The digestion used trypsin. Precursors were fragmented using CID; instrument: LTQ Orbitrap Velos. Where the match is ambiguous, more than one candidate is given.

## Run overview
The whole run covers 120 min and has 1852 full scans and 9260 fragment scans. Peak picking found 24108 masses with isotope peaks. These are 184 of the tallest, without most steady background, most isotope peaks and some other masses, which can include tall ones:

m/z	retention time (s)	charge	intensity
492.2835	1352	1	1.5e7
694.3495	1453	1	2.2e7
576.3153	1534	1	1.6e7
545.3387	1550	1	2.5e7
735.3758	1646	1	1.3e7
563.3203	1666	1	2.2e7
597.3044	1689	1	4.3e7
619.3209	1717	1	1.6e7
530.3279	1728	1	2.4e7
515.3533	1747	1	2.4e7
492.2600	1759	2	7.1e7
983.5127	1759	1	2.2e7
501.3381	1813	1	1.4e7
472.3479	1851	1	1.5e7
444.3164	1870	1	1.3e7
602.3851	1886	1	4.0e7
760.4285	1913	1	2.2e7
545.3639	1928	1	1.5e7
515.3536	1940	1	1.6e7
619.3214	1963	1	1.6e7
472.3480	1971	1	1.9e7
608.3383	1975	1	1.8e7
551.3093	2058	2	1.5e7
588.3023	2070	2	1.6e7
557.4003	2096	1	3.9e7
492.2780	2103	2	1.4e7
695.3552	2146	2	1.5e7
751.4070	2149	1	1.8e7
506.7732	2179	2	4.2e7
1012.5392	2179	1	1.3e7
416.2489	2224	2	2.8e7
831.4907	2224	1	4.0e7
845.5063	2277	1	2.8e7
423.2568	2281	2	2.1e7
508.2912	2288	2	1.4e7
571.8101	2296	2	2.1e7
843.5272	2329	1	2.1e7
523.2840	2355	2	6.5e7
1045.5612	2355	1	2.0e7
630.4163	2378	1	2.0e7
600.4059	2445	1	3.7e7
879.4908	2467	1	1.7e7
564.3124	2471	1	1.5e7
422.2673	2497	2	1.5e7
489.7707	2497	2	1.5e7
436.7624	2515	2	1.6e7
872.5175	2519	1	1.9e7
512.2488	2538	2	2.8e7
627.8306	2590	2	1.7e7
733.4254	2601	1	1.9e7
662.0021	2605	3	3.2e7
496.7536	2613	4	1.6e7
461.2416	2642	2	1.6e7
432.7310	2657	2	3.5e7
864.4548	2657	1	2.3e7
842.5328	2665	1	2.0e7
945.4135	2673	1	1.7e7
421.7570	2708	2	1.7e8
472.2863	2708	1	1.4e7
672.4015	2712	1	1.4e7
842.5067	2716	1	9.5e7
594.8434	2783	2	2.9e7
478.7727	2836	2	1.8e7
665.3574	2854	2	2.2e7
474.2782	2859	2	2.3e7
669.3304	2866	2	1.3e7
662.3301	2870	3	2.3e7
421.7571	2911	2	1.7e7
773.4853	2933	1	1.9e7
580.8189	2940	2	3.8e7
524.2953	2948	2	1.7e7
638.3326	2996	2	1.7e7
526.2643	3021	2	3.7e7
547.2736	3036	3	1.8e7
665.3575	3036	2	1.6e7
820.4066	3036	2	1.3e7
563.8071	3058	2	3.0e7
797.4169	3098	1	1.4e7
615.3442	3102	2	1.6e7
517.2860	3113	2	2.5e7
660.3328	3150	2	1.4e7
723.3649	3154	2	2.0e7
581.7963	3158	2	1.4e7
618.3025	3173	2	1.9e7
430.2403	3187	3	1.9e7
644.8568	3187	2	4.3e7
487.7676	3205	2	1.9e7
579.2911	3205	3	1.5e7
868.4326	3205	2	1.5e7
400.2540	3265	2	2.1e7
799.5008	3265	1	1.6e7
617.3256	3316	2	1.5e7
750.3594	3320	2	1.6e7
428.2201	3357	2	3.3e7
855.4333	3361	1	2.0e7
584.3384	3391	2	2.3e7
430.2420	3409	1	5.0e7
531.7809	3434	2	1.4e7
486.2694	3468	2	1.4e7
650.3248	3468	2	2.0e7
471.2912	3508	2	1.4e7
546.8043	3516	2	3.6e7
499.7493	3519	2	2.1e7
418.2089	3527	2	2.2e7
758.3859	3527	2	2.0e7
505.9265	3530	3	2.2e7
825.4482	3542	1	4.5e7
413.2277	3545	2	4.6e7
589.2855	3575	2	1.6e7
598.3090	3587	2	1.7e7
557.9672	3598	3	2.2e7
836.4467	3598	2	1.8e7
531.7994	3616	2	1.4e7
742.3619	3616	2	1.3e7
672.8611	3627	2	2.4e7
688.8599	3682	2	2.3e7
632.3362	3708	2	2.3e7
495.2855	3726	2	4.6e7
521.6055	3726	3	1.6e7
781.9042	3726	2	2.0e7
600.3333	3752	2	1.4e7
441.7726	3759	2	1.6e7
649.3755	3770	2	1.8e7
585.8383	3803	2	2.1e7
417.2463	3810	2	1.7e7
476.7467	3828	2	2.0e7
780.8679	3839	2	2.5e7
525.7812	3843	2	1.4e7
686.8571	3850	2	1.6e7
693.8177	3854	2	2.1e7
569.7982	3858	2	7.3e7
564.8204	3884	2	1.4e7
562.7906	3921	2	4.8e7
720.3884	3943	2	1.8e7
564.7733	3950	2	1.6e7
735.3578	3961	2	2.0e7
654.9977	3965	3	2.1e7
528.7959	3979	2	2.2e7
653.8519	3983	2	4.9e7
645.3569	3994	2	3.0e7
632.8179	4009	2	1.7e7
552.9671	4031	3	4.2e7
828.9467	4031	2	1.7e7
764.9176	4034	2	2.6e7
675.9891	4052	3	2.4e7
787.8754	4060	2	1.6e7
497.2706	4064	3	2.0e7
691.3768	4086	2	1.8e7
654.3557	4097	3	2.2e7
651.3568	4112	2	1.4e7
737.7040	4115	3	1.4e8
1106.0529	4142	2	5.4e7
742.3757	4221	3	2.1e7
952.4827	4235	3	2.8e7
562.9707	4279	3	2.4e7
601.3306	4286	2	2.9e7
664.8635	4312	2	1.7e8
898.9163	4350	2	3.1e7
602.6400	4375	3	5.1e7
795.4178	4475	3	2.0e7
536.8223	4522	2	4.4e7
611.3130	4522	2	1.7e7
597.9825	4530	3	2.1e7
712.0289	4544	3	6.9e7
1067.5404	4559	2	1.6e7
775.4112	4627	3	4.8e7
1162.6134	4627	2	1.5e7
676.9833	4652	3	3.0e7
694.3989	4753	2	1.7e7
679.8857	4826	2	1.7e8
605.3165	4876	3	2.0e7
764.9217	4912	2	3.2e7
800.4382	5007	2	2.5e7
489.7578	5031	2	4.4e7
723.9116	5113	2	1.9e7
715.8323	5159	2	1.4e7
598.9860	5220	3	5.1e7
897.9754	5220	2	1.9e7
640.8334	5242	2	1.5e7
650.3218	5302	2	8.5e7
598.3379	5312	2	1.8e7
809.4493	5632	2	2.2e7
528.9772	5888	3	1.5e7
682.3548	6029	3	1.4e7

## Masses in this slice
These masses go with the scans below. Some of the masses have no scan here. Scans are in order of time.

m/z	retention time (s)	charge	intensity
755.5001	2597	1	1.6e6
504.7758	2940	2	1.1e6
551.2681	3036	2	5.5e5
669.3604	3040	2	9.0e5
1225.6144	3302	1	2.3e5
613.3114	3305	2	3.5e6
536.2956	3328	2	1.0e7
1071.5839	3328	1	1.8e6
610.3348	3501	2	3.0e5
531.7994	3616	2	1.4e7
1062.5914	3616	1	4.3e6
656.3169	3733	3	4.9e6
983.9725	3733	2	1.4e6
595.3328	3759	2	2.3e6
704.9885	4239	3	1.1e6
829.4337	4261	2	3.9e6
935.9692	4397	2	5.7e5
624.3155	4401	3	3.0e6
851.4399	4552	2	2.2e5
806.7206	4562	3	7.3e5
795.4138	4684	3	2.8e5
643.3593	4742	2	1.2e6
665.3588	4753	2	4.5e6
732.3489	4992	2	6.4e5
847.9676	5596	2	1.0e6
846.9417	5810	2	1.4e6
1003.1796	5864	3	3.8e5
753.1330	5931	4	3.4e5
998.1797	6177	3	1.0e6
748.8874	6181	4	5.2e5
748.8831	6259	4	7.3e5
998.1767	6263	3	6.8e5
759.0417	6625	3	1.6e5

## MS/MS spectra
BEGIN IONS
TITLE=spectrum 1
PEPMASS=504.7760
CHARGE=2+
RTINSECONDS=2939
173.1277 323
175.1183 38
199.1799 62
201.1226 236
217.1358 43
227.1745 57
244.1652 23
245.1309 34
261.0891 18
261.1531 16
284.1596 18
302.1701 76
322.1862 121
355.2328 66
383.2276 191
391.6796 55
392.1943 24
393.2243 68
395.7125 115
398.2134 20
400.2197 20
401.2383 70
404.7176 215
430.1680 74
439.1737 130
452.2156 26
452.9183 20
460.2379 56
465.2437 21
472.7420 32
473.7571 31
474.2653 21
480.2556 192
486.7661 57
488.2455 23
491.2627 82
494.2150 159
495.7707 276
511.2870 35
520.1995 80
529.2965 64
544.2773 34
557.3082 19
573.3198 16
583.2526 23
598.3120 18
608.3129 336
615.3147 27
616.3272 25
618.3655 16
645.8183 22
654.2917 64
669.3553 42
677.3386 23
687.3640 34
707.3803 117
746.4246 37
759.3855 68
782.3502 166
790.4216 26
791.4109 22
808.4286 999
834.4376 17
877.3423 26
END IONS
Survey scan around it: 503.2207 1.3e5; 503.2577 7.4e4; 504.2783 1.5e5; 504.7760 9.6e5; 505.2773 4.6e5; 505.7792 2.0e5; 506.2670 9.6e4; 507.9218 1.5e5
Proposed peptide: TVTVQSAFR
Probability correct: 0.99
Interpreted peaks: [(175.1183, "y1"), (322.1862, "y2"), (393.2243, "y3"), (480.2556, "y4"), (608.3129, "y5"), (707.3803, "y6"), (808.4286, "y7"), (404.7176, "y7(2+)"), (201.1226, "b2"), (302.1701, "b3"), (401.2383, "b4"), (529.2965, "b5"), (616.3272, "b6"), (687.3640, "b7"), (834.4376, "b8"), (790.4216, "y7-H2O"), (395.7125, "y7-H2O(2+)"), (284.1596, "b3-H2O"), (383.2276, "b4-H2O"), (511.2870, "b5-H2O"), (598.3120, "b6-H2O"), (669.3553, "b7-H2O"), (173.1277, "a2"), (495.7707, "precursor-H2O(2+)")]

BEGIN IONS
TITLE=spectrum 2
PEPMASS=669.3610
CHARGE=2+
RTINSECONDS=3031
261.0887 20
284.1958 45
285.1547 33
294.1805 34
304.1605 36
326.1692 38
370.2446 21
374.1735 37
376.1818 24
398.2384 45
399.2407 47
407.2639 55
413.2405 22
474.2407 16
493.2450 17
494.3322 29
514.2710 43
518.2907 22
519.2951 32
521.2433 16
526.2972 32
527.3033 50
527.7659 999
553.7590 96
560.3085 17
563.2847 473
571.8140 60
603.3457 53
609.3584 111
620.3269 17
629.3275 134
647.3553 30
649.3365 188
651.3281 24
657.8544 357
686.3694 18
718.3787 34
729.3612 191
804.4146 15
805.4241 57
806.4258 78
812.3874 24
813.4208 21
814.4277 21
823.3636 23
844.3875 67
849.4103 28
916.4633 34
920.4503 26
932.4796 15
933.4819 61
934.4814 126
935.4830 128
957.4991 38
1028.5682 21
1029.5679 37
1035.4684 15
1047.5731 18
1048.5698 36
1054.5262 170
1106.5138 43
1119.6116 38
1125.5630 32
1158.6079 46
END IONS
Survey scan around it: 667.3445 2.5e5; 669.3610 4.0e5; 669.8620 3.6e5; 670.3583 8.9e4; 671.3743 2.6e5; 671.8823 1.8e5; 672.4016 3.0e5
Proposed peptide: VLAPIDPSAGAGGGR
Probability correct: 0.90
Interpreted peaks: [(474.2407, "y6"), (729.3612, "y9"), (844.3875, "y10"), (1054.5262, "y12"), (527.7659, "y12(2+)"), (1125.5630, "y13"), (563.2847, "y13(2+)"), (284.1958, "b3"), (494.3322, "b5"), (609.3584, "b6"), (326.1692, "int PID")]

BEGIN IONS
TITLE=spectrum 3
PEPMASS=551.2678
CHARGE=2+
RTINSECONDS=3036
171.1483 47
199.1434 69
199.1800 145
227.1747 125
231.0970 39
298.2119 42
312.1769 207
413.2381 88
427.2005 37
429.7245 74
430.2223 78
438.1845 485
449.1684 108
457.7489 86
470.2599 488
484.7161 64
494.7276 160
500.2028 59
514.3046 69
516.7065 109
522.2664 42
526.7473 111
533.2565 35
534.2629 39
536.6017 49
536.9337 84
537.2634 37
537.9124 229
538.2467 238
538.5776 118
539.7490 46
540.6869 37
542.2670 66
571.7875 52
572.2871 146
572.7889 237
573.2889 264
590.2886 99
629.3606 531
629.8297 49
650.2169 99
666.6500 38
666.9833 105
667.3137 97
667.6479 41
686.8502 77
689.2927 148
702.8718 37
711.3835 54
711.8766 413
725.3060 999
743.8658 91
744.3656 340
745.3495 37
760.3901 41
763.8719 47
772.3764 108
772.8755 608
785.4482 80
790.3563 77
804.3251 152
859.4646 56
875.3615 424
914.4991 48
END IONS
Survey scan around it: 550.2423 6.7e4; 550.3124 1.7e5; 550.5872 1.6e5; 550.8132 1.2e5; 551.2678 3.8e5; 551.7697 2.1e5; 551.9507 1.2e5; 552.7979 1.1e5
Proposed peptide: LLADFDN[+0.9840]HR
Probability correct: 0.99
Interpreted peaks: [(312.1769, "y2"), (427.2005, "y3"), (689.2927, "y5"), (804.3251, "y6"), (875.3615, "y7"), (438.1845, "y7(2+)"), (494.7276, "y8(2+)"), (227.1747, "b2"), (298.2119, "b3"), (413.2381, "b4"), (790.3563, "b7"), (199.1800, "a2"), (542.2670, "precursor-H2O(2+)"), (449.1684, "int ADFD")]

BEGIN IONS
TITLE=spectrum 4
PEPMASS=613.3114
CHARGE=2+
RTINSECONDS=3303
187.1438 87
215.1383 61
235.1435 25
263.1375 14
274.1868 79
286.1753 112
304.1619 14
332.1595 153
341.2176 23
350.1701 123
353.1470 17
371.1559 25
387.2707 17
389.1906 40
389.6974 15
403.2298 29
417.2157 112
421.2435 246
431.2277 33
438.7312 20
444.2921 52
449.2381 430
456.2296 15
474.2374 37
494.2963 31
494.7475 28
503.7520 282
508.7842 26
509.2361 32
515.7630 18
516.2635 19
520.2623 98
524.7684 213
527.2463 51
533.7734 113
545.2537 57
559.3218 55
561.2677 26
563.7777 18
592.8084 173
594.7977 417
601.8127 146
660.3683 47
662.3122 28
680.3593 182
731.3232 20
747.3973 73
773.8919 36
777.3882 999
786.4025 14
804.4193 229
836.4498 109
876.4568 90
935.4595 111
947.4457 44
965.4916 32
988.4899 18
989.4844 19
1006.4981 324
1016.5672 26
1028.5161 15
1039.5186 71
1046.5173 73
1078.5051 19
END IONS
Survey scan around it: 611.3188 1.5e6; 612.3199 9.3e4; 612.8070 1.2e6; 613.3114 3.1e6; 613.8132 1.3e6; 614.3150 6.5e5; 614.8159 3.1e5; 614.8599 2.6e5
Proposed peptide: VSYVPNYEVR
Probability correct: 0.99
Interpreted peaks: [(274.1868, "y2"), (403.2298, "y3"), (777.3882, "y6"), (876.4568, "y7"), (438.7312, "y7(2+)"), (1039.5186, "y8"), (520.2623, "y8(2+)"), (563.7777, "y9(2+)"), (350.1701, "b3"), (449.2381, "b4"), (332.1595, "b3-H2O"), (431.2277, "b4-H2O"), (421.2435, "a4")]

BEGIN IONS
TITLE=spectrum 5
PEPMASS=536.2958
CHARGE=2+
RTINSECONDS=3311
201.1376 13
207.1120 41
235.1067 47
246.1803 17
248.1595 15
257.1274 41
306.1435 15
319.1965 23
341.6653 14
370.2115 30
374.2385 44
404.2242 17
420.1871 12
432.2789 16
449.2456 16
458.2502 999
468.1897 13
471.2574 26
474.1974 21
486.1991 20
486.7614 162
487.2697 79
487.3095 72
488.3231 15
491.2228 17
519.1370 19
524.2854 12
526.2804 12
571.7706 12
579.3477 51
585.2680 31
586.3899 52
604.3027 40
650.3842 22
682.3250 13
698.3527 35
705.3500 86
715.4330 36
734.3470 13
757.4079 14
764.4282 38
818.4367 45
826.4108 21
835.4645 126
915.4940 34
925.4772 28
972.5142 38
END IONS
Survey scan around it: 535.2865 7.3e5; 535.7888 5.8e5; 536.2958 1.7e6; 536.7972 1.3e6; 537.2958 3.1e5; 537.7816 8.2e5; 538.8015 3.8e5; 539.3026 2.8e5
Proposed peptide: VGPCEVIQVK
Probability correct: 0.99
Interpreted peaks: [(246.1803, "y2"), (374.2385, "y3"), (586.3899, "y5"), (715.4330, "y6"), (818.4367, "y7"), (915.4940, "y8"), (458.2502, "y8(2+)"), (972.5142, "y9"), (486.7614, "y9(2+)"), (486.1991, "b5"), (585.2680, "b6"), (698.3527, "b7"), (826.4108, "b8"), (925.4772, "b9"), (449.2456, "y8-H2O(2+)"), (468.1897, "b5-H2O")]

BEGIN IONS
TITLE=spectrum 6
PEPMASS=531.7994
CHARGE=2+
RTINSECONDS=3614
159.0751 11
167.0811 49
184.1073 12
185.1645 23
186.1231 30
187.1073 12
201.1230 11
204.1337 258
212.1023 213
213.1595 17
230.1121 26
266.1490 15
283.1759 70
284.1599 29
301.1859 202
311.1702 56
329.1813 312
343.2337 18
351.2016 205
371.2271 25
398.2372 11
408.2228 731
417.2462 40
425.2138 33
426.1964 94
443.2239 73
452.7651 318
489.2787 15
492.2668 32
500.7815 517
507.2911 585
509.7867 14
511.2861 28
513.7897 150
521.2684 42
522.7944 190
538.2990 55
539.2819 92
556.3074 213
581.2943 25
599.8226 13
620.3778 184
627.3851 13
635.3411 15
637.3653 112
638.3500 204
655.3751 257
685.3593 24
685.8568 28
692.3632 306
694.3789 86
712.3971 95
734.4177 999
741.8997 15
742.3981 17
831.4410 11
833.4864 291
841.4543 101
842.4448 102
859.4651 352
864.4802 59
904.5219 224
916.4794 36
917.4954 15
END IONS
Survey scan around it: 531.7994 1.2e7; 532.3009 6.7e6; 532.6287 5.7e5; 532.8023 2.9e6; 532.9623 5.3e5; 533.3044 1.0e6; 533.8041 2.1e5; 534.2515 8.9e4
Proposed peptide: GTAVNIVGFGK
Probability correct: 0.99
Interpreted peaks: [(204.1337, "y2"), (351.2016, "y3"), (408.2228, "y4"), (507.2911, "y5"), (620.3778, "y6"), (734.4177, "y7"), (833.4864, "y8"), (417.2462, "y8(2+)"), (904.5219, "y9"), (452.7651, "y9(2+)"), (159.0751, "b2"), (230.1121, "b3"), (329.1813, "b4"), (443.2239, "b5"), (556.3074, "b6"), (655.3751, "b7"), (712.3971, "b8"), (859.4651, "b9"), (916.4794, "b10"), (186.1231, "y2-H2O"), (187.1073, "y2-NH3"), (212.1023, "b3-H2O"), (311.1702, "b4-H2O"), (425.2138, "b5-H2O"), (426.1964, "b5-NH3"), (538.2990, "b6-H2O"), (539.2819, "b6-NH3"), (637.3653, "b7-H2O"), (638.3500, "b7-NH3"), (841.4543, "b9-H2O"), (842.4448, "b9-NH3"), (301.1859, "a4"), (627.3851, "a7"), (522.7944, "precursor-H2O(2+)"), (185.1645, "int IV-CO"), (213.1595, "int IV"), (398.2372, "int AVNI")]

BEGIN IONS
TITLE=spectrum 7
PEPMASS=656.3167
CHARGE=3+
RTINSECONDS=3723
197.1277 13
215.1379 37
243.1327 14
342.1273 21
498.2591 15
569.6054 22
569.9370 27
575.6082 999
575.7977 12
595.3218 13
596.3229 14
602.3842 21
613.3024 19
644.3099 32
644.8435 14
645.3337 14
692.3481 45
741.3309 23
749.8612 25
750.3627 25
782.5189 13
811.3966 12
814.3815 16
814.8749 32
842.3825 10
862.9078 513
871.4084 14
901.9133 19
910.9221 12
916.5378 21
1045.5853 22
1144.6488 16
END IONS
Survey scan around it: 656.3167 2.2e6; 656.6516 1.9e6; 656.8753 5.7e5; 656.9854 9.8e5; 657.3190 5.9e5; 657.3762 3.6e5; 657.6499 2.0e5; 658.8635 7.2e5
Proposed peptide: EIPEDMKEIASEYREK
Probability correct: 0.70
Runners-up: EIPEDMKELASEYREK [0.30]
Leucine and isoleucine cannot be told apart here.
Interpreted peaks (first sequence): [(595.3218, "y4"), (811.3966, "y6"), (498.2591, "y8(2+)"), (692.3481, "y11(2+)"), (749.8612, "y12(2+)"), (814.3815, "y13(2+)"), (862.9078, "y14(2+)"), (575.6082, "y14(3+)"), (613.3024, "y15(3+)"), (243.1327, "b2"), (910.9221, "b15(2+)"), (901.9133, "b15-H2O(2+)"), (215.1379, "a2"), (342.1273, "int PED"), (750.3627, "y12(2+) M+1")]

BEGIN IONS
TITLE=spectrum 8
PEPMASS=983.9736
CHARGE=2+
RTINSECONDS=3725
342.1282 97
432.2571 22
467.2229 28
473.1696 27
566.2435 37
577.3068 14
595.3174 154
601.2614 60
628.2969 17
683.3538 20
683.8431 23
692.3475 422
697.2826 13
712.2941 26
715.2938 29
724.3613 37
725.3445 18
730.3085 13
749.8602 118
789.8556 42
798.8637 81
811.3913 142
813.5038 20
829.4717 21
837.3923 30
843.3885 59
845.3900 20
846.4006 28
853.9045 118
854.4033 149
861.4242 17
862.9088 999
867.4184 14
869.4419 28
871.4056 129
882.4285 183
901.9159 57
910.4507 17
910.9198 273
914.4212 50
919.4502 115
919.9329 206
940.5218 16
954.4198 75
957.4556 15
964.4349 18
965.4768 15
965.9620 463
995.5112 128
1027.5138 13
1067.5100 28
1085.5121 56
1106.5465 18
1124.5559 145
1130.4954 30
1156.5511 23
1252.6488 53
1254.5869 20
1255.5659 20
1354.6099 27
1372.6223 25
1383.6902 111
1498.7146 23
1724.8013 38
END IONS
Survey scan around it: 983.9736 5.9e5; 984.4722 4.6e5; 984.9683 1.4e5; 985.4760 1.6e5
Proposed peptide: EIPEDMKEIASEYREK
Probability correct: 0.70
Runners-up: EIPEDMKELASEYREK [0.30]
Leucine and isoleucine cannot be told apart here.
Interpreted peaks (first sequence): [(432.2571, "y3"), (595.3174, "y4"), (724.3613, "y5"), (811.3913, "y6"), (882.4285, "y7"), (995.5112, "y8"), (1124.5559, "y9"), (1252.6488, "y10"), (1383.6902, "y11"), (692.3475, "y11(2+)"), (1498.7146, "y12"), (749.8602, "y12(2+)"), (1724.8013, "y14"), (862.9088, "y14(2+)"), (919.4502, "y15(2+)"), (715.2938, "b6"), (843.3885, "b7"), (1085.5121, "b9"), (1156.5511, "b10"), (1372.6223, "b12"), (846.4006, "b14(2+)"), (910.9198, "b15(2+)"), (577.3068, "y4-H2O"), (1106.5465, "y9-H2O"), (853.9045, "y14-H2O(2+)"), (854.4033, "y14-NH3(2+)"), (910.4507, "y15-H2O(2+)"), (566.2435, "b5-H2O"), (697.2826, "b6-H2O"), (954.4198, "b8-H2O"), (1067.5100, "b9-H2O"), (1354.6099, "b12-H2O"), (837.3923, "b14-H2O(2+)"), (901.9159, "b15-H2O(2+)"), (342.1282, "int PED"), (473.1696, "int PEDM"), (601.2614, "int PEDMK"), (730.3085, "int PEDMKE")]

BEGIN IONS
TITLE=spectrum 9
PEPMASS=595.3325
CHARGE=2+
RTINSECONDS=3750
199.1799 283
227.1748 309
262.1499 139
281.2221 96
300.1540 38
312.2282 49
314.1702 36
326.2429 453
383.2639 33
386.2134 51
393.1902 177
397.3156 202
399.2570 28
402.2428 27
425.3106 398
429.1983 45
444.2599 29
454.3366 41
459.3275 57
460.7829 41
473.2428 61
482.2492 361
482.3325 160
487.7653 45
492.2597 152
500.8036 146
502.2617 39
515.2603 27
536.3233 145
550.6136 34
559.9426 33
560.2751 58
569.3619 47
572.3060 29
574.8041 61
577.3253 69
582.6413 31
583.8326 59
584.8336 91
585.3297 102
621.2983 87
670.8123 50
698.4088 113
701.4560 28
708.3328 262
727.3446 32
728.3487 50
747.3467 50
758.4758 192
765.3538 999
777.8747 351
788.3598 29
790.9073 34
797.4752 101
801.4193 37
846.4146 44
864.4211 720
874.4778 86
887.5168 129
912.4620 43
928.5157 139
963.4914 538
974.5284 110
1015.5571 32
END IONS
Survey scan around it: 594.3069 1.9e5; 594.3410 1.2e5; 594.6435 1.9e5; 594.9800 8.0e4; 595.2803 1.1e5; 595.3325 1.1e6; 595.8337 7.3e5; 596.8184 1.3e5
Proposed peptide: LLVVGSEVMSR
Probability correct: 0.99
Interpreted peaks: [(262.1499, "y2"), (393.1902, "y3"), (492.2597, "y4"), (621.2983, "y5"), (708.3328, "y6"), (765.3538, "y7"), (864.4211, "y8"), (963.4914, "y9"), (482.2492, "y9(2+)"), (227.1748, "b2"), (326.2429, "b3"), (425.3106, "b4"), (482.3325, "b5"), (569.3619, "b6"), (698.4088, "b7"), (797.4752, "b8"), (928.5157, "b9"), (747.3467, "y7-H2O"), (846.4146, "y8-H2O"), (473.2428, "y9-H2O(2+)"), (199.1799, "a2"), (397.3156, "a4"), (454.3366, "a5"), (312.2282, "int LVV")]

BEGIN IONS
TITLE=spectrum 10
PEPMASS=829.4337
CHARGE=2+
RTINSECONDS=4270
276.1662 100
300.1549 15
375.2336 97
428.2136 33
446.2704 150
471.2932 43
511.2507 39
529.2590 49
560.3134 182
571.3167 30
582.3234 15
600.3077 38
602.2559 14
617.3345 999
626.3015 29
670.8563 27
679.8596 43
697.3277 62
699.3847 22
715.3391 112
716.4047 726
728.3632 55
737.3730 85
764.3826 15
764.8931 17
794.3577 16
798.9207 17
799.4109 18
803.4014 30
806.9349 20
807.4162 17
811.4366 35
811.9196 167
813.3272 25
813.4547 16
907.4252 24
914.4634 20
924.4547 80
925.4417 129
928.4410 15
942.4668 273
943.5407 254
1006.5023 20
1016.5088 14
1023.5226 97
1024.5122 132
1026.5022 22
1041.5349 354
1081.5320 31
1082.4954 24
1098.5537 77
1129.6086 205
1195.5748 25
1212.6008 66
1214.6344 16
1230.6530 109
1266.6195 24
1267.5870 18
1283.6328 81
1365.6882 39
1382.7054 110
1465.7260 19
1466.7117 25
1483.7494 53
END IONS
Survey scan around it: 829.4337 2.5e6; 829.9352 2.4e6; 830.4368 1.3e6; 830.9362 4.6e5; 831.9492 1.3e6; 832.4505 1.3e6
Proposed peptide: IADQTWNIVGNAVTR
Probability correct: 0.99
Interpreted peaks: [(276.1662, "y2"), (375.2336, "y3"), (446.2704, "y4"), (560.3134, "y5"), (617.3345, "y6"), (716.4047, "y7"), (1129.6086, "y10"), (1230.6530, "y11"), (679.8596, "y12(2+)"), (737.3730, "y13(2+)"), (300.1549, "b3"), (428.2136, "b4"), (529.2590, "b5"), (715.3391, "b6"), (942.4668, "b8"), (1041.5349, "b9"), (1098.5537, "b10"), (1212.6008, "b11"), (1283.6328, "b12"), (1382.7054, "b13"), (1483.7494, "b14"), (600.3077, "y6-NH3"), (670.8563, "y12-H2O(2+)"), (728.3632, "y13-H2O(2+)"), (764.3826, "y14-NH3(2+)"), (511.2507, "b5-H2O"), (697.3277, "b6-H2O"), (924.4547, "b8-H2O"), (925.4417, "b8-NH3"), (1023.5226, "b9-H2O"), (1024.5122, "b9-NH3"), (1081.5320, "b10-NH3"), (1195.5748, "b11-NH3"), (1365.6882, "b13-NH3"), (1466.7117, "b14-NH3")]

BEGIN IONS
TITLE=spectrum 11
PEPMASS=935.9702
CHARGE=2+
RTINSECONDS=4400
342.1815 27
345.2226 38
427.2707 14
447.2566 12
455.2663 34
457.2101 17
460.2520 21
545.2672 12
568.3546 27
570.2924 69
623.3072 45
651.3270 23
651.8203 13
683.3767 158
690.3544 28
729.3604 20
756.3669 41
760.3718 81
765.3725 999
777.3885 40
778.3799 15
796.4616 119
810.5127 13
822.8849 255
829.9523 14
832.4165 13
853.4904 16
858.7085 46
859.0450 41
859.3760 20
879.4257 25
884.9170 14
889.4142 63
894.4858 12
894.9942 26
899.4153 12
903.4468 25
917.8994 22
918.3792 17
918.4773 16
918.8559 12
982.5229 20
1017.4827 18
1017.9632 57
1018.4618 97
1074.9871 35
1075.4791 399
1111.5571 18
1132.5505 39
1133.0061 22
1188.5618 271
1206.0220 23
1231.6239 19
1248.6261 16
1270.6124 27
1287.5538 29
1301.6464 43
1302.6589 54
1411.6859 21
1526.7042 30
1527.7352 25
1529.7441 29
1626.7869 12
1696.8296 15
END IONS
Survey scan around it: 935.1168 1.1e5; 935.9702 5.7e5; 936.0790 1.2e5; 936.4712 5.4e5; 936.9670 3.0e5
Proposed peptide: ILDPMIIGEEHYN[+0.9840]VAR
Probability correct: 0.99
Interpreted peaks: [(345.2226, "y3"), (460.2520, "y4"), (623.3072, "y5"), (760.3718, "y6"), (889.4142, "y7"), (1018.4618, "y8"), (1075.4791, "y9"), (1188.5618, "y10"), (1301.6464, "y11"), (651.3270, "y11(2+)"), (1529.7441, "y13"), (765.3725, "y13(2+)"), (822.8849, "y14(2+)"), (879.4257, "y15(2+)"), (570.2924, "b5"), (683.3767, "b6"), (796.4616, "b7"), (853.4904, "b8"), (982.5229, "b9"), (1111.5571, "b10"), (1248.6261, "b11"), (1411.6859, "b12"), (1526.7042, "b13"), (1696.8296, "b15"), (756.3669, "y13-H2O(2+)"), (342.1815, "int PMI"), (455.2663, "int PMII"), (457.2101, "int LDPM"), (1302.6589, "y11 M+1")]

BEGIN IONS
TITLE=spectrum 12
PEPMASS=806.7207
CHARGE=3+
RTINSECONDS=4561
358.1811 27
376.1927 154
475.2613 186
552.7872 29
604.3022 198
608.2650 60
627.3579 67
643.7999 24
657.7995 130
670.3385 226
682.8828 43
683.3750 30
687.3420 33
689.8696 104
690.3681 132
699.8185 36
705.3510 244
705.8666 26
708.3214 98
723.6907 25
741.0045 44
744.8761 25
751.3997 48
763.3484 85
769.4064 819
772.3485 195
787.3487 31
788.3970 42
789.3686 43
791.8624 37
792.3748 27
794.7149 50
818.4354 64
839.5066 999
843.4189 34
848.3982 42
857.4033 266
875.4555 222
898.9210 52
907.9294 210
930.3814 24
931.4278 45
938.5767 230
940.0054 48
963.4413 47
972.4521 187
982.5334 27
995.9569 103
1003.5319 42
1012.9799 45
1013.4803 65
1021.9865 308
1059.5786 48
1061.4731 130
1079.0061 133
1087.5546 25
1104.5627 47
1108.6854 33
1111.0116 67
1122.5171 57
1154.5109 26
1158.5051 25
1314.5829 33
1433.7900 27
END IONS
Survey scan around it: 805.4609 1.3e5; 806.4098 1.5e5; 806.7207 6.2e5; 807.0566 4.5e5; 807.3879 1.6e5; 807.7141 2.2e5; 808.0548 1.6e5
Proposed peptide: GETGHYDAVVEGVTQGLTEVNSR
Probability correct: 0.99
Interpreted peaks: [(376.1927, "y3"), (475.2613, "y4"), (604.3022, "y5"), (705.3510, "y6"), (818.4354, "y7"), (875.4555, "y8"), (1104.5627, "y10"), (552.7872, "y10(2+)"), (744.8761, "y14(2+)"), (930.3814, "b9"), (1158.5051, "b11"), (608.2650, "b12(2+)"), (1314.5829, "b13"), (657.7995, "b13(2+)"), (708.3214, "b14(2+)"), (772.3485, "b15(2+)"), (857.4033, "b17(2+)"), (907.9294, "b18(2+)"), (972.4521, "b19(2+)"), (1021.9865, "b20(2+)"), (1079.0061, "b21(2+)"), (1122.5171, "b22(2+)"), (358.1811, "y3-H2O"), (687.3420, "y6-H2O"), (763.3484, "b15-H2O(2+)"), (791.8624, "b16-H2O(2+)"), (848.3982, "b17-H2O(2+)"), (898.9210, "b18-H2O(2+)"), (963.4413, "b19-H2O(2+)"), (1012.9799, "b20-H2O(2+)"), (1013.4803, "b20-NH3(2+)")]

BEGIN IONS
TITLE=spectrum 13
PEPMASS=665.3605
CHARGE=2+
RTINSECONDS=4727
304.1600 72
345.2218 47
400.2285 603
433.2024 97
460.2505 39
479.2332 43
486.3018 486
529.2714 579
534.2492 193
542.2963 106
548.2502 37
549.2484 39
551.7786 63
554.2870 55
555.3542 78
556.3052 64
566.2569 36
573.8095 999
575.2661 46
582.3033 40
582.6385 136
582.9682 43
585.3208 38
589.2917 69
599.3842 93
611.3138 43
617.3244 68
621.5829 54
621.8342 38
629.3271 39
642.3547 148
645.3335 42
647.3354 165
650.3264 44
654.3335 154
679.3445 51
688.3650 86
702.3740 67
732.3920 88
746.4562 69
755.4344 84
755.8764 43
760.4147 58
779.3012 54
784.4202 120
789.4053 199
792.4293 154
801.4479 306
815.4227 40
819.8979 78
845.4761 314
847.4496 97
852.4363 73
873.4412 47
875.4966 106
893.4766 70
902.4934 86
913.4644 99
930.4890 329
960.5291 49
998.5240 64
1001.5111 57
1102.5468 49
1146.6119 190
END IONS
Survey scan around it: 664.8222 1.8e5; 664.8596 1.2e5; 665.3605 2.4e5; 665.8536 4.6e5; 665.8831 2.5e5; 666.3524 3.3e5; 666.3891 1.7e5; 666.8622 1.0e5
Proposed peptide: AFINELLEPQR
Probability correct: 0.90
Interpreted peaks: [(400.2285, "y3"), (529.2714, "y4"), (642.3547, "y5"), (755.4344, "y6"), (998.5240, "y8"), (556.3052, "y9(2+)"), (688.3650, "b6"), (801.4479, "b7"), (930.4890, "b8"), (784.4202, "b7-NH3"), (913.4644, "b8-NH3"), (902.4934, "a8")]

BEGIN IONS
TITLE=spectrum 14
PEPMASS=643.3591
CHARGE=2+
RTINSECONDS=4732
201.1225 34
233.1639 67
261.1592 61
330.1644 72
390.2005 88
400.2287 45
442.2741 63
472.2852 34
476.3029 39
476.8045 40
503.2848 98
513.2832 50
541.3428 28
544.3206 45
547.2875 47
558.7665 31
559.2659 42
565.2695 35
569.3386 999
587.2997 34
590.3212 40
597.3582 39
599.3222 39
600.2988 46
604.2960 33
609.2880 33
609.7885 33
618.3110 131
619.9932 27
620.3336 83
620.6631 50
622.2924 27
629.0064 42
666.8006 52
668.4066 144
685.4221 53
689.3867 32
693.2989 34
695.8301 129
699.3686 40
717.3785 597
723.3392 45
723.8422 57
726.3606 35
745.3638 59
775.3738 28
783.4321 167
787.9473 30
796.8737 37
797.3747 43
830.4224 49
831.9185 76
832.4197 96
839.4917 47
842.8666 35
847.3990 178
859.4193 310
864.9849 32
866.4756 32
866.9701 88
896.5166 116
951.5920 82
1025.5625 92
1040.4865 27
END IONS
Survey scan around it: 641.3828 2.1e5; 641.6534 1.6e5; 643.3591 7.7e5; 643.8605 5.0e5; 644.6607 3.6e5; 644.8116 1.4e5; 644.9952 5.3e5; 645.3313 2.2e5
Proposed peptide: FLQ[+0.9840]LDVPPSLR
Probability correct: 0.99
Interpreted peaks: [(472.2852, "y4"), (569.3386, "y5"), (668.4066, "y6"), (783.4321, "y7"), (896.5166, "y8"), (1025.5625, "y9"), (513.2832, "y9(2+)"), (261.1592, "b2"), (390.2005, "b3"), (503.2848, "b4"), (618.3110, "b5"), (717.3785, "b6"), (600.2988, "b5-H2O"), (699.3686, "b6-H2O"), (233.1639, "a2"), (689.3867, "a6"), (201.1225, "int SL")]

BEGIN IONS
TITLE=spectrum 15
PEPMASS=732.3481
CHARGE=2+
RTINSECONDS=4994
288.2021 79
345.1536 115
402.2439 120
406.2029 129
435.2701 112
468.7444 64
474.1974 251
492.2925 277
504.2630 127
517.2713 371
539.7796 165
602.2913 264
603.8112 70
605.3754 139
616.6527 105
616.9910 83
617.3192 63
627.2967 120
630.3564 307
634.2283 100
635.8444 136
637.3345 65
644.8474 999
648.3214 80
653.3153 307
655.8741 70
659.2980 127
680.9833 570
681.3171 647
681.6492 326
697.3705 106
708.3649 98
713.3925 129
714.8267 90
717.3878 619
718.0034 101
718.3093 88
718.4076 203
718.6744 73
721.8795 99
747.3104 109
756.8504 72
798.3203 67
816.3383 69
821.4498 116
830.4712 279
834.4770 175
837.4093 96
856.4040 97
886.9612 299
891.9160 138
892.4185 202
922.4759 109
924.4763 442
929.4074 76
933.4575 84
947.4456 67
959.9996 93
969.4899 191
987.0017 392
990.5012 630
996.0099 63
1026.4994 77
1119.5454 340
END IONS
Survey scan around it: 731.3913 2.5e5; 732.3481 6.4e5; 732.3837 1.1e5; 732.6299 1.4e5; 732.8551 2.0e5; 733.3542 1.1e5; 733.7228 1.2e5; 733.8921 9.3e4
Proposed peptide: TGWEGCLSLDNLR
Probability correct: 0.99
Interpreted peaks: [(288.2021, "y2"), (402.2439, "y3"), (517.2713, "y4"), (630.3564, "y5"), (717.3878, "y6"), (830.4712, "y7"), (990.5012, "y9"), (1119.5454, "y10"), (653.3153, "y11(2+)"), (345.1536, "b3"), (474.1974, "b4"), (634.2283, "b6"), (747.3104, "b7"), (816.3383, "b8-H2O")]

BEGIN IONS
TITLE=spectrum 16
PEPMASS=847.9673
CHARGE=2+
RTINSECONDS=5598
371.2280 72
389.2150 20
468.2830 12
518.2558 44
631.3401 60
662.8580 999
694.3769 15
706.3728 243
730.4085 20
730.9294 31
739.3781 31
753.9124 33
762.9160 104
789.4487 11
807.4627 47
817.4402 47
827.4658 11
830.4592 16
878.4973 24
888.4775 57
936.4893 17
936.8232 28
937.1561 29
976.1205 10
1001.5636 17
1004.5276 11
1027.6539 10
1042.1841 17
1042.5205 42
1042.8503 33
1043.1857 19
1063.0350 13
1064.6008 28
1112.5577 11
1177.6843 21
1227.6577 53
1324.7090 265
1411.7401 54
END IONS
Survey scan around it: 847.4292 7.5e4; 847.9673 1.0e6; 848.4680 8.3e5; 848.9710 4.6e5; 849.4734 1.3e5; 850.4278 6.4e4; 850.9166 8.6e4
Proposed peptide: GILSPPEIASVLEVDR
Probability correct: 0.99
Interpreted peaks: [(389.2150, "y3"), (518.2558, "y4"), (631.3401, "y5"), (730.4085, "y6"), (817.4402, "y7"), (888.4775, "y8"), (1001.5636, "y9"), (1227.6577, "y11"), (1324.7090, "y12"), (662.8580, "y12(2+)"), (1411.7401, "y13"), (706.3728, "y13(2+)"), (762.9160, "y14(2+)"), (371.2280, "b4"), (468.2830, "b5"), (694.3769, "b7"), (807.4627, "b8"), (878.4973, "b9"), (1064.6008, "b11"), (1177.6843, "b12"), (753.9124, "y14-H2O(2+)"), (789.4487, "b8-H2O")]

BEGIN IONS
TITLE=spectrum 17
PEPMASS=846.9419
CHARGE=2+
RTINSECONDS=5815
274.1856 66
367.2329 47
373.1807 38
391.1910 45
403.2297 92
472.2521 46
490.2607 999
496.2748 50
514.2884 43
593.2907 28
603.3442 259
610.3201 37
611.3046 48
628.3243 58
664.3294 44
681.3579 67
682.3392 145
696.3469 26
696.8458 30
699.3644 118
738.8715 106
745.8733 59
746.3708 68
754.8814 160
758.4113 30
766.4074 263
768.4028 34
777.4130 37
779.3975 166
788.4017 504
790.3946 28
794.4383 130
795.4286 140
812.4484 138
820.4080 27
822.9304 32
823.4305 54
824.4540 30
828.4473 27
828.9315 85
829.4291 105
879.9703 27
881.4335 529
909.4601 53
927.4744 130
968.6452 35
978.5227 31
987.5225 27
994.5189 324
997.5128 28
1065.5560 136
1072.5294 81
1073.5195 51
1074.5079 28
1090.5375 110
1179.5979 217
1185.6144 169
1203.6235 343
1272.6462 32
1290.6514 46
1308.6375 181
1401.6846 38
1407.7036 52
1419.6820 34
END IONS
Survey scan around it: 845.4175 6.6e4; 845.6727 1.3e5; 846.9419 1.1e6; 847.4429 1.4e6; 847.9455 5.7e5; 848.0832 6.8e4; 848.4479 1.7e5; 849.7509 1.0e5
Proposed peptide: IATVQ[+0.9840]NAIDYISERV
Probability correct: 0.99
Interpreted peaks: [(274.1856, "y2"), (403.2297, "y3"), (490.2607, "y4"), (603.3442, "y5"), (766.4074, "y6"), (881.4335, "y7"), (994.5189, "y8"), (1065.5560, "y9"), (1179.5979, "y10"), (1308.6375, "y11"), (1407.7036, "y12"), (754.8814, "y13(2+)"), (790.3946, "y14(2+)"), (514.2884, "b5"), (628.3243, "b6"), (699.3644, "b7"), (812.4484, "b8"), (927.4744, "b9"), (1090.5375, "b10"), (1203.6235, "b11"), (1290.6514, "b12"), (788.4017, "b14(2+)"), (472.2521, "y4-H2O"), (745.8733, "y13-H2O(2+)"), (746.3708, "y13-NH3(2+)"), (367.2329, "b4-H2O"), (496.2748, "b5-H2O"), (610.3201, "b6-H2O"), (611.3046, "b6-NH3"), (681.3579, "b7-H2O"), (682.3392, "b7-NH3"), (794.4383, "b8-H2O"), (795.4286, "b8-NH3"), (909.4601, "b9-H2O"), (1072.5294, "b10-H2O"), (1073.5195, "b10-NH3"), (1185.6144, "b11-H2O"), (1272.6462, "b12-H2O"), (1401.6846, "b13-H2O"), (779.3975, "b14-H2O(2+)"), (373.1807, "int SER")]

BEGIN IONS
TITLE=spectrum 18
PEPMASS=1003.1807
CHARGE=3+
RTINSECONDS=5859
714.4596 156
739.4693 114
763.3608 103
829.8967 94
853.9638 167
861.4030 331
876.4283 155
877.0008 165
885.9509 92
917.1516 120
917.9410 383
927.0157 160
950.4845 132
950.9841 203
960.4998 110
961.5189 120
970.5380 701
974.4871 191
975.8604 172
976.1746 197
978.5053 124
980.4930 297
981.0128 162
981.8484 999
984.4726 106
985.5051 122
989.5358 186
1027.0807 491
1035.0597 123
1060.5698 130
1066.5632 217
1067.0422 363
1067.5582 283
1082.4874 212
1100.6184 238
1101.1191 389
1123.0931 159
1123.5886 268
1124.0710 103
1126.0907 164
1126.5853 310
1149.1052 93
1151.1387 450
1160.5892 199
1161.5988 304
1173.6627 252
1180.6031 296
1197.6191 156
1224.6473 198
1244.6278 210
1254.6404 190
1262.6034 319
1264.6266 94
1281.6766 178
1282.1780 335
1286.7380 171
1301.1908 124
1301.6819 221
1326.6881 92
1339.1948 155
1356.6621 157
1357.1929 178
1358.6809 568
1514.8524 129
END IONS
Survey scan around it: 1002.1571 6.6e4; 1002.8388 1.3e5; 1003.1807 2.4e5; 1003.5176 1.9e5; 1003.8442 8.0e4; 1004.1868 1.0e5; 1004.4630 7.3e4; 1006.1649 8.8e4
Proposed peptide: YKDLQDIIAILGM[+15.9949]DELSEDDKQIVAR
Probability correct: 0.90
Interpreted peaks: [(714.4596, "y6"), (1160.5892, "y10"), (861.4030, "y15(2+)"), (917.9410, "y16(2+)"), (974.4871, "y17(2+)"), (1066.5632, "y19(2+)"), (1123.0931, "y20(2+)"), (1180.6031, "y21(2+)"), (1244.6278, "y22(2+)"), (1301.1908, "y23(2+)"), (1358.6809, "y24(2+)"), (763.3608, "b6"), (989.5358, "b8"), (1060.5698, "b9"), (1173.6627, "b10"), (1286.7380, "b11"), (885.9509, "y16-CH4SO(2+)"), (1326.6881, "y24-CH4SO(2+)"), (981.8484, "precursor-CH4SO(3+)"), (1123.5886, "y20(2+) M+1"), (1301.6819, "y23(2+) M+1")]

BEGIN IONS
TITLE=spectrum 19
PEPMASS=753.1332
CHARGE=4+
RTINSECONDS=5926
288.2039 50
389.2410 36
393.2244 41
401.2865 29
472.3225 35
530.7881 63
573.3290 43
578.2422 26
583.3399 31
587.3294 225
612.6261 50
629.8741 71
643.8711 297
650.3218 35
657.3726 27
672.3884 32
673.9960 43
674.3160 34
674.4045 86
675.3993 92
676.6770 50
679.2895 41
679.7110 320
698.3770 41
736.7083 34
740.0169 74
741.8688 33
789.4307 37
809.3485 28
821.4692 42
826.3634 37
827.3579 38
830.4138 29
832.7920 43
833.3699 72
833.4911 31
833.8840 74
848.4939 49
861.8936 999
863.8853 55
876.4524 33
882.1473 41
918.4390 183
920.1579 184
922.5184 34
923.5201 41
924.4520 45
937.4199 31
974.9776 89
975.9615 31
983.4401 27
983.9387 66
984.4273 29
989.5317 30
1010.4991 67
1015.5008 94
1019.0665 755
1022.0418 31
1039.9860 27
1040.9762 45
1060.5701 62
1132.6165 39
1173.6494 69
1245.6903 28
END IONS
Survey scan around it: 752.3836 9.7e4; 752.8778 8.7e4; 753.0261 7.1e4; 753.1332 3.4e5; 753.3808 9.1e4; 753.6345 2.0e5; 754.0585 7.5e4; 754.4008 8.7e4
Proposed peptide: unknown

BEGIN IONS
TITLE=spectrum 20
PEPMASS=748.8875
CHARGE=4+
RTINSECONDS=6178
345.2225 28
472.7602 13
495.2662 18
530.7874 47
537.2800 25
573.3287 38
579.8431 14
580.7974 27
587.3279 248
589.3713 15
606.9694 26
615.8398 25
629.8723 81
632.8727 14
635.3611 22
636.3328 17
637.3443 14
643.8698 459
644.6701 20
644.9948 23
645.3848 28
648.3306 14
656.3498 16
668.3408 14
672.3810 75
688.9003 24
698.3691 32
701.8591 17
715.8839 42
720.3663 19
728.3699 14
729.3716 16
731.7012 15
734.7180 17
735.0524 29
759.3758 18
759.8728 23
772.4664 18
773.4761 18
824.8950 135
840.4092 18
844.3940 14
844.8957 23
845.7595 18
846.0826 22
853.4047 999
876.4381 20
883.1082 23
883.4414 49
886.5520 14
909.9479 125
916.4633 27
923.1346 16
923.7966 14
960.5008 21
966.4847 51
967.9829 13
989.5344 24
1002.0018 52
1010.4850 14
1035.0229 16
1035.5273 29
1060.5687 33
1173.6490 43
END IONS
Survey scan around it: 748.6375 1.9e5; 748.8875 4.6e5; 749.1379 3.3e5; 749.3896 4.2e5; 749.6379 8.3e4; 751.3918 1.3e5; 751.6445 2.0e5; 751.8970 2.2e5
Proposed peptide: YKDLQDIIAILGMDELSEDDKQIVAR at M+1
Probability correct: 0.99
Interpreted peaks: [(345.2225, "y3"), (472.7602, "y8(2+)"), (537.2800, "y9(2+)"), (580.7974, "y10(2+)"), (637.3443, "y11(2+)"), (701.8591, "y12(2+)"), (759.3758, "y13(2+)"), (824.8950, "y14(2+)"), (853.4047, "y15(2+)"), (909.9479, "y16(2+)"), (606.9694, "y16(3+)"), (966.4847, "y17(2+)"), (644.6701, "y17(3+)"), (1002.0018, "y18(2+)"), (668.3408, "y18(3+)"), (648.3306, "b5"), (876.4381, "b7"), (989.5344, "b8"), (495.2662, "b8(2+)"), (1060.5687, "b9"), (530.7874, "b9(2+)"), (1173.6490, "b10"), (587.3279, "b10(2+)"), (643.8698, "b11(2+)"), (672.3810, "b12(2+)"), (916.4633, "b16(2+)"), (883.1082, "b23(3+)"), (844.3940, "y15-H2O(2+)"), (844.8957, "y15-NH3(2+)"), (635.3611, "b11-NH3(2+)"), (759.8728, "y13(2+) M+1"), (883.4414, "b23(3+) M+1")]

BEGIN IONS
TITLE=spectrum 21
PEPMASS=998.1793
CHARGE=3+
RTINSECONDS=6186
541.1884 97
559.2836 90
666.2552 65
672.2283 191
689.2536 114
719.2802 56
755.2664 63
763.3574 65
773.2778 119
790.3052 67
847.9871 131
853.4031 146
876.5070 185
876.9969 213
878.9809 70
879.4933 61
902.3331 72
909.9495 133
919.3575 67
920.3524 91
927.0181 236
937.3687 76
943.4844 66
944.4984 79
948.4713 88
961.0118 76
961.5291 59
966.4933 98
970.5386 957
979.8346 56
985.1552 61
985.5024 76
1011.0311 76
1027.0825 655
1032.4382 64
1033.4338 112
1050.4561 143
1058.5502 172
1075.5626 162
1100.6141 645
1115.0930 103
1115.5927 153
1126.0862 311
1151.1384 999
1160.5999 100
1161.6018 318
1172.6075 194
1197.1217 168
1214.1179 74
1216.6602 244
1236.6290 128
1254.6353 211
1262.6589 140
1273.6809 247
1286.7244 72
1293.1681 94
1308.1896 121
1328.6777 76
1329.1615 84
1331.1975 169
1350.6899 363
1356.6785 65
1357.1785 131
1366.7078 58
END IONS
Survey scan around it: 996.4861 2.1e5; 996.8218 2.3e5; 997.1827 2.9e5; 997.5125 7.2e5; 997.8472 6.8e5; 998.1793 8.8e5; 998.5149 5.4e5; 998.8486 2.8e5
Proposed peptide: YKDLQDIIAILGMDELSEDDKQIVAR at M+1
Probability correct: 0.90
Interpreted peaks: [(944.4984, "y8"), (1160.5999, "y10"), (1273.6809, "y11"), (853.4031, "y15(2+)"), (909.9495, "y16(2+)"), (966.4933, "y17(2+)"), (1058.5502, "y19(2+)"), (1115.0930, "y20(2+)"), (1172.6075, "y21(2+)"), (1236.6290, "y22(2+)"), (1293.1681, "y23(2+)"), (1350.6899, "y24(2+)"), (763.3574, "b6"), (1286.7244, "b11"), (1115.5927, "y20(2+) M+1"), (1161.6018, "y10 M+1")]

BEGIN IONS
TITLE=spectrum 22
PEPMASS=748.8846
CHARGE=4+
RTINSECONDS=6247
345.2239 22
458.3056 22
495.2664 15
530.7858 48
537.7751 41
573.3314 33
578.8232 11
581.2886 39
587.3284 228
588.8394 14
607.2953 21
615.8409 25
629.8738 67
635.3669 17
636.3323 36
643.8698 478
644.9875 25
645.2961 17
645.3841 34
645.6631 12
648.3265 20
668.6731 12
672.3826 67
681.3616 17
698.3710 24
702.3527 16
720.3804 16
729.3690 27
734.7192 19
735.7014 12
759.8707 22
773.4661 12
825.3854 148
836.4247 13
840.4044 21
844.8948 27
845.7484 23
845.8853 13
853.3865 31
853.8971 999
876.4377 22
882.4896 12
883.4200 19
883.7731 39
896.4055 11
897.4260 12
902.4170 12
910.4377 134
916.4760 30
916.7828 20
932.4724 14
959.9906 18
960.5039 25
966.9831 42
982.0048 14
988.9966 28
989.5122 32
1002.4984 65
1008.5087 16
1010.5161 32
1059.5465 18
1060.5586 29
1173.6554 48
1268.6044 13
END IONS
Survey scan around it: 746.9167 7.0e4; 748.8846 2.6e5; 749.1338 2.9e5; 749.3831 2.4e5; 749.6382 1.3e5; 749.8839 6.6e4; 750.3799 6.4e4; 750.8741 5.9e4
Against scan 18, the neutral mass is about 15.01 Da lighter. The peaks in common include scan 18's b9 and b10. Moved by the same mass, divided by the ion's charge: scan 18's y15(2+) to 853.8971, y16(2+) to 910.4377, y17(2+) to 966.9831.
Proposed peptide: YKDLQDIIAILGMDELSEDDKQ[+0.9840]IVAR
Probability correct: 0.95
Interpreted peaks: [(345.2239, "y3"), (458.3056, "y4"), (537.7751, "y9(2+)"), (581.2886, "y10(2+)"), (702.3527, "y12(2+)"), (759.8707, "y13(2+)"), (825.3854, "y14(2+)"), (853.8971, "y15(2+)"), (910.4377, "y16(2+)"), (607.2953, "y16(3+)"), (966.9831, "y17(2+)"), (644.9875, "y17(3+)"), (1002.4984, "y18(2+)"), (668.6731, "y18(3+)"), (648.3265, "b5"), (876.4377, "b7"), (495.2664, "b8(2+)"), (1060.5586, "b9"), (530.7858, "b9(2+)"), (1173.6554, "b10"), (587.3284, "b10(2+)"), (643.8698, "b11(2+)"), (672.3826, "b12(2+)"), (916.4760, "b16(2+)"), (959.9906, "b17(2+)"), (845.7484, "b22(3+)"), (844.8948, "y15-H2O(2+)")]

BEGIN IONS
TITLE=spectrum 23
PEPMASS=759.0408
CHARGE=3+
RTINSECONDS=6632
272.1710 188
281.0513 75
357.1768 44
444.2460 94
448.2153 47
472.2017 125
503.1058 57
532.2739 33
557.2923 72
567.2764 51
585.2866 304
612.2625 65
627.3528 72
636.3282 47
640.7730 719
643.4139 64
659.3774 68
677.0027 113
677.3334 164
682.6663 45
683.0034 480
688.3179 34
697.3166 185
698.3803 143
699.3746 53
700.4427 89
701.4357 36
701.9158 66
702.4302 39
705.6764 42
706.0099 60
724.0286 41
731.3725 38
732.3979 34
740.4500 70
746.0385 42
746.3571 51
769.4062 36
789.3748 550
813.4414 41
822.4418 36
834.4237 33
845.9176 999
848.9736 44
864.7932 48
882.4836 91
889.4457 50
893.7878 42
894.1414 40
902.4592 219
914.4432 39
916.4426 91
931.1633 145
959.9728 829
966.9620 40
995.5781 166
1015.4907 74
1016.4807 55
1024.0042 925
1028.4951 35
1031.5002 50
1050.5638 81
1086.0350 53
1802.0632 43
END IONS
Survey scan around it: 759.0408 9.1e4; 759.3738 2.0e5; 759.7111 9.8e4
Proposed peptide: DLQDIIAILGMDELSDDDKR
Probability correct: 0.90
Interpreted peaks: [(612.2625, "y10(2+)"), (640.7730, "y11(2+)"), (697.3166, "y12(2+)"), (789.3748, "y14(2+)"), (845.9176, "y15(2+)"), (902.4592, "y16(2+)"), (959.9728, "y17(2+)"), (1024.0042, "y18(2+)"), (683.0034, "y18(3+)"), (357.1768, "b3"), (472.2017, "b4"), (585.2866, "b5"), (769.4062, "b7"), (882.4836, "b8"), (995.5781, "b9"), (1015.4907, "y18-NH3(2+)"), (567.2764, "b5-H2O"), (557.2923, "a5")]

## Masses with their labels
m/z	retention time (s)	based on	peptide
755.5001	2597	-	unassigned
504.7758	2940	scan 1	TVTVQSAFR
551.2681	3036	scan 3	LLADFDN[+0.9840]HR
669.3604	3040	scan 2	VLAPIDPSAGAGGGR
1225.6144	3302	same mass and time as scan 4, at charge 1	VSYVPNYEVR
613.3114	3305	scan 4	VSYVPNYEVR
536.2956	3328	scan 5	VGPCEVIQVK
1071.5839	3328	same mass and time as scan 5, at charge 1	VGPCEVIQVK
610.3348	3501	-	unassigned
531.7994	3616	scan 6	GTAVNIVGFGK
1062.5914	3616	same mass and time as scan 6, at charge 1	GTAVNIVGFGK
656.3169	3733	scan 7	EIPEDMKEIASEYREK (I or L uncertain)
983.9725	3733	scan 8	EIPEDMKEIASEYREK (I or L uncertain)
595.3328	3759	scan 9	LLVVGSEVMSR
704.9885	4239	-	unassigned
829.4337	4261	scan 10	IADQTWNIVGNAVTR
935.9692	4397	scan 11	ILDPMIIGEEHYN[+0.9840]VAR
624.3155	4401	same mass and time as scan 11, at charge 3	ILDPMIIGEEHYN[+0.9840]VAR
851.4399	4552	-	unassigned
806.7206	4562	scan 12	GETGHYDAVVEGVTQGLTEVNSR
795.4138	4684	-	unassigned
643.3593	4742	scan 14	FLQ[+0.9840]LDVPPSLR
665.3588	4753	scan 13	AFINELLEPQR
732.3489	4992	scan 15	TGWEGCLSLDNLR
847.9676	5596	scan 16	GILSPPEIASVLEVDR
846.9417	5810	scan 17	IATVQ[+0.9840]NAIDYISERV
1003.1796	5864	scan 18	YKDLQDIIAILGM[+15.9949]DELSEDDKQIVAR
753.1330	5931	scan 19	unassigned
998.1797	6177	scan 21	YKDLQDIIAILGMDELSEDDKQIVAR at M+1
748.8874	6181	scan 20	YKDLQDIIAILGMDELSEDDKQIVAR at M+1
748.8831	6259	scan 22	YKDLQDIIAILGMDELSEDDKQ[+0.9840]IVAR
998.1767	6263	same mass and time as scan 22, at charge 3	YKDLQDIIAILGMDELSEDDKQ[+0.9840]IVAR
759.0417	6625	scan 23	DLQDIIAILGMDELSDDDKR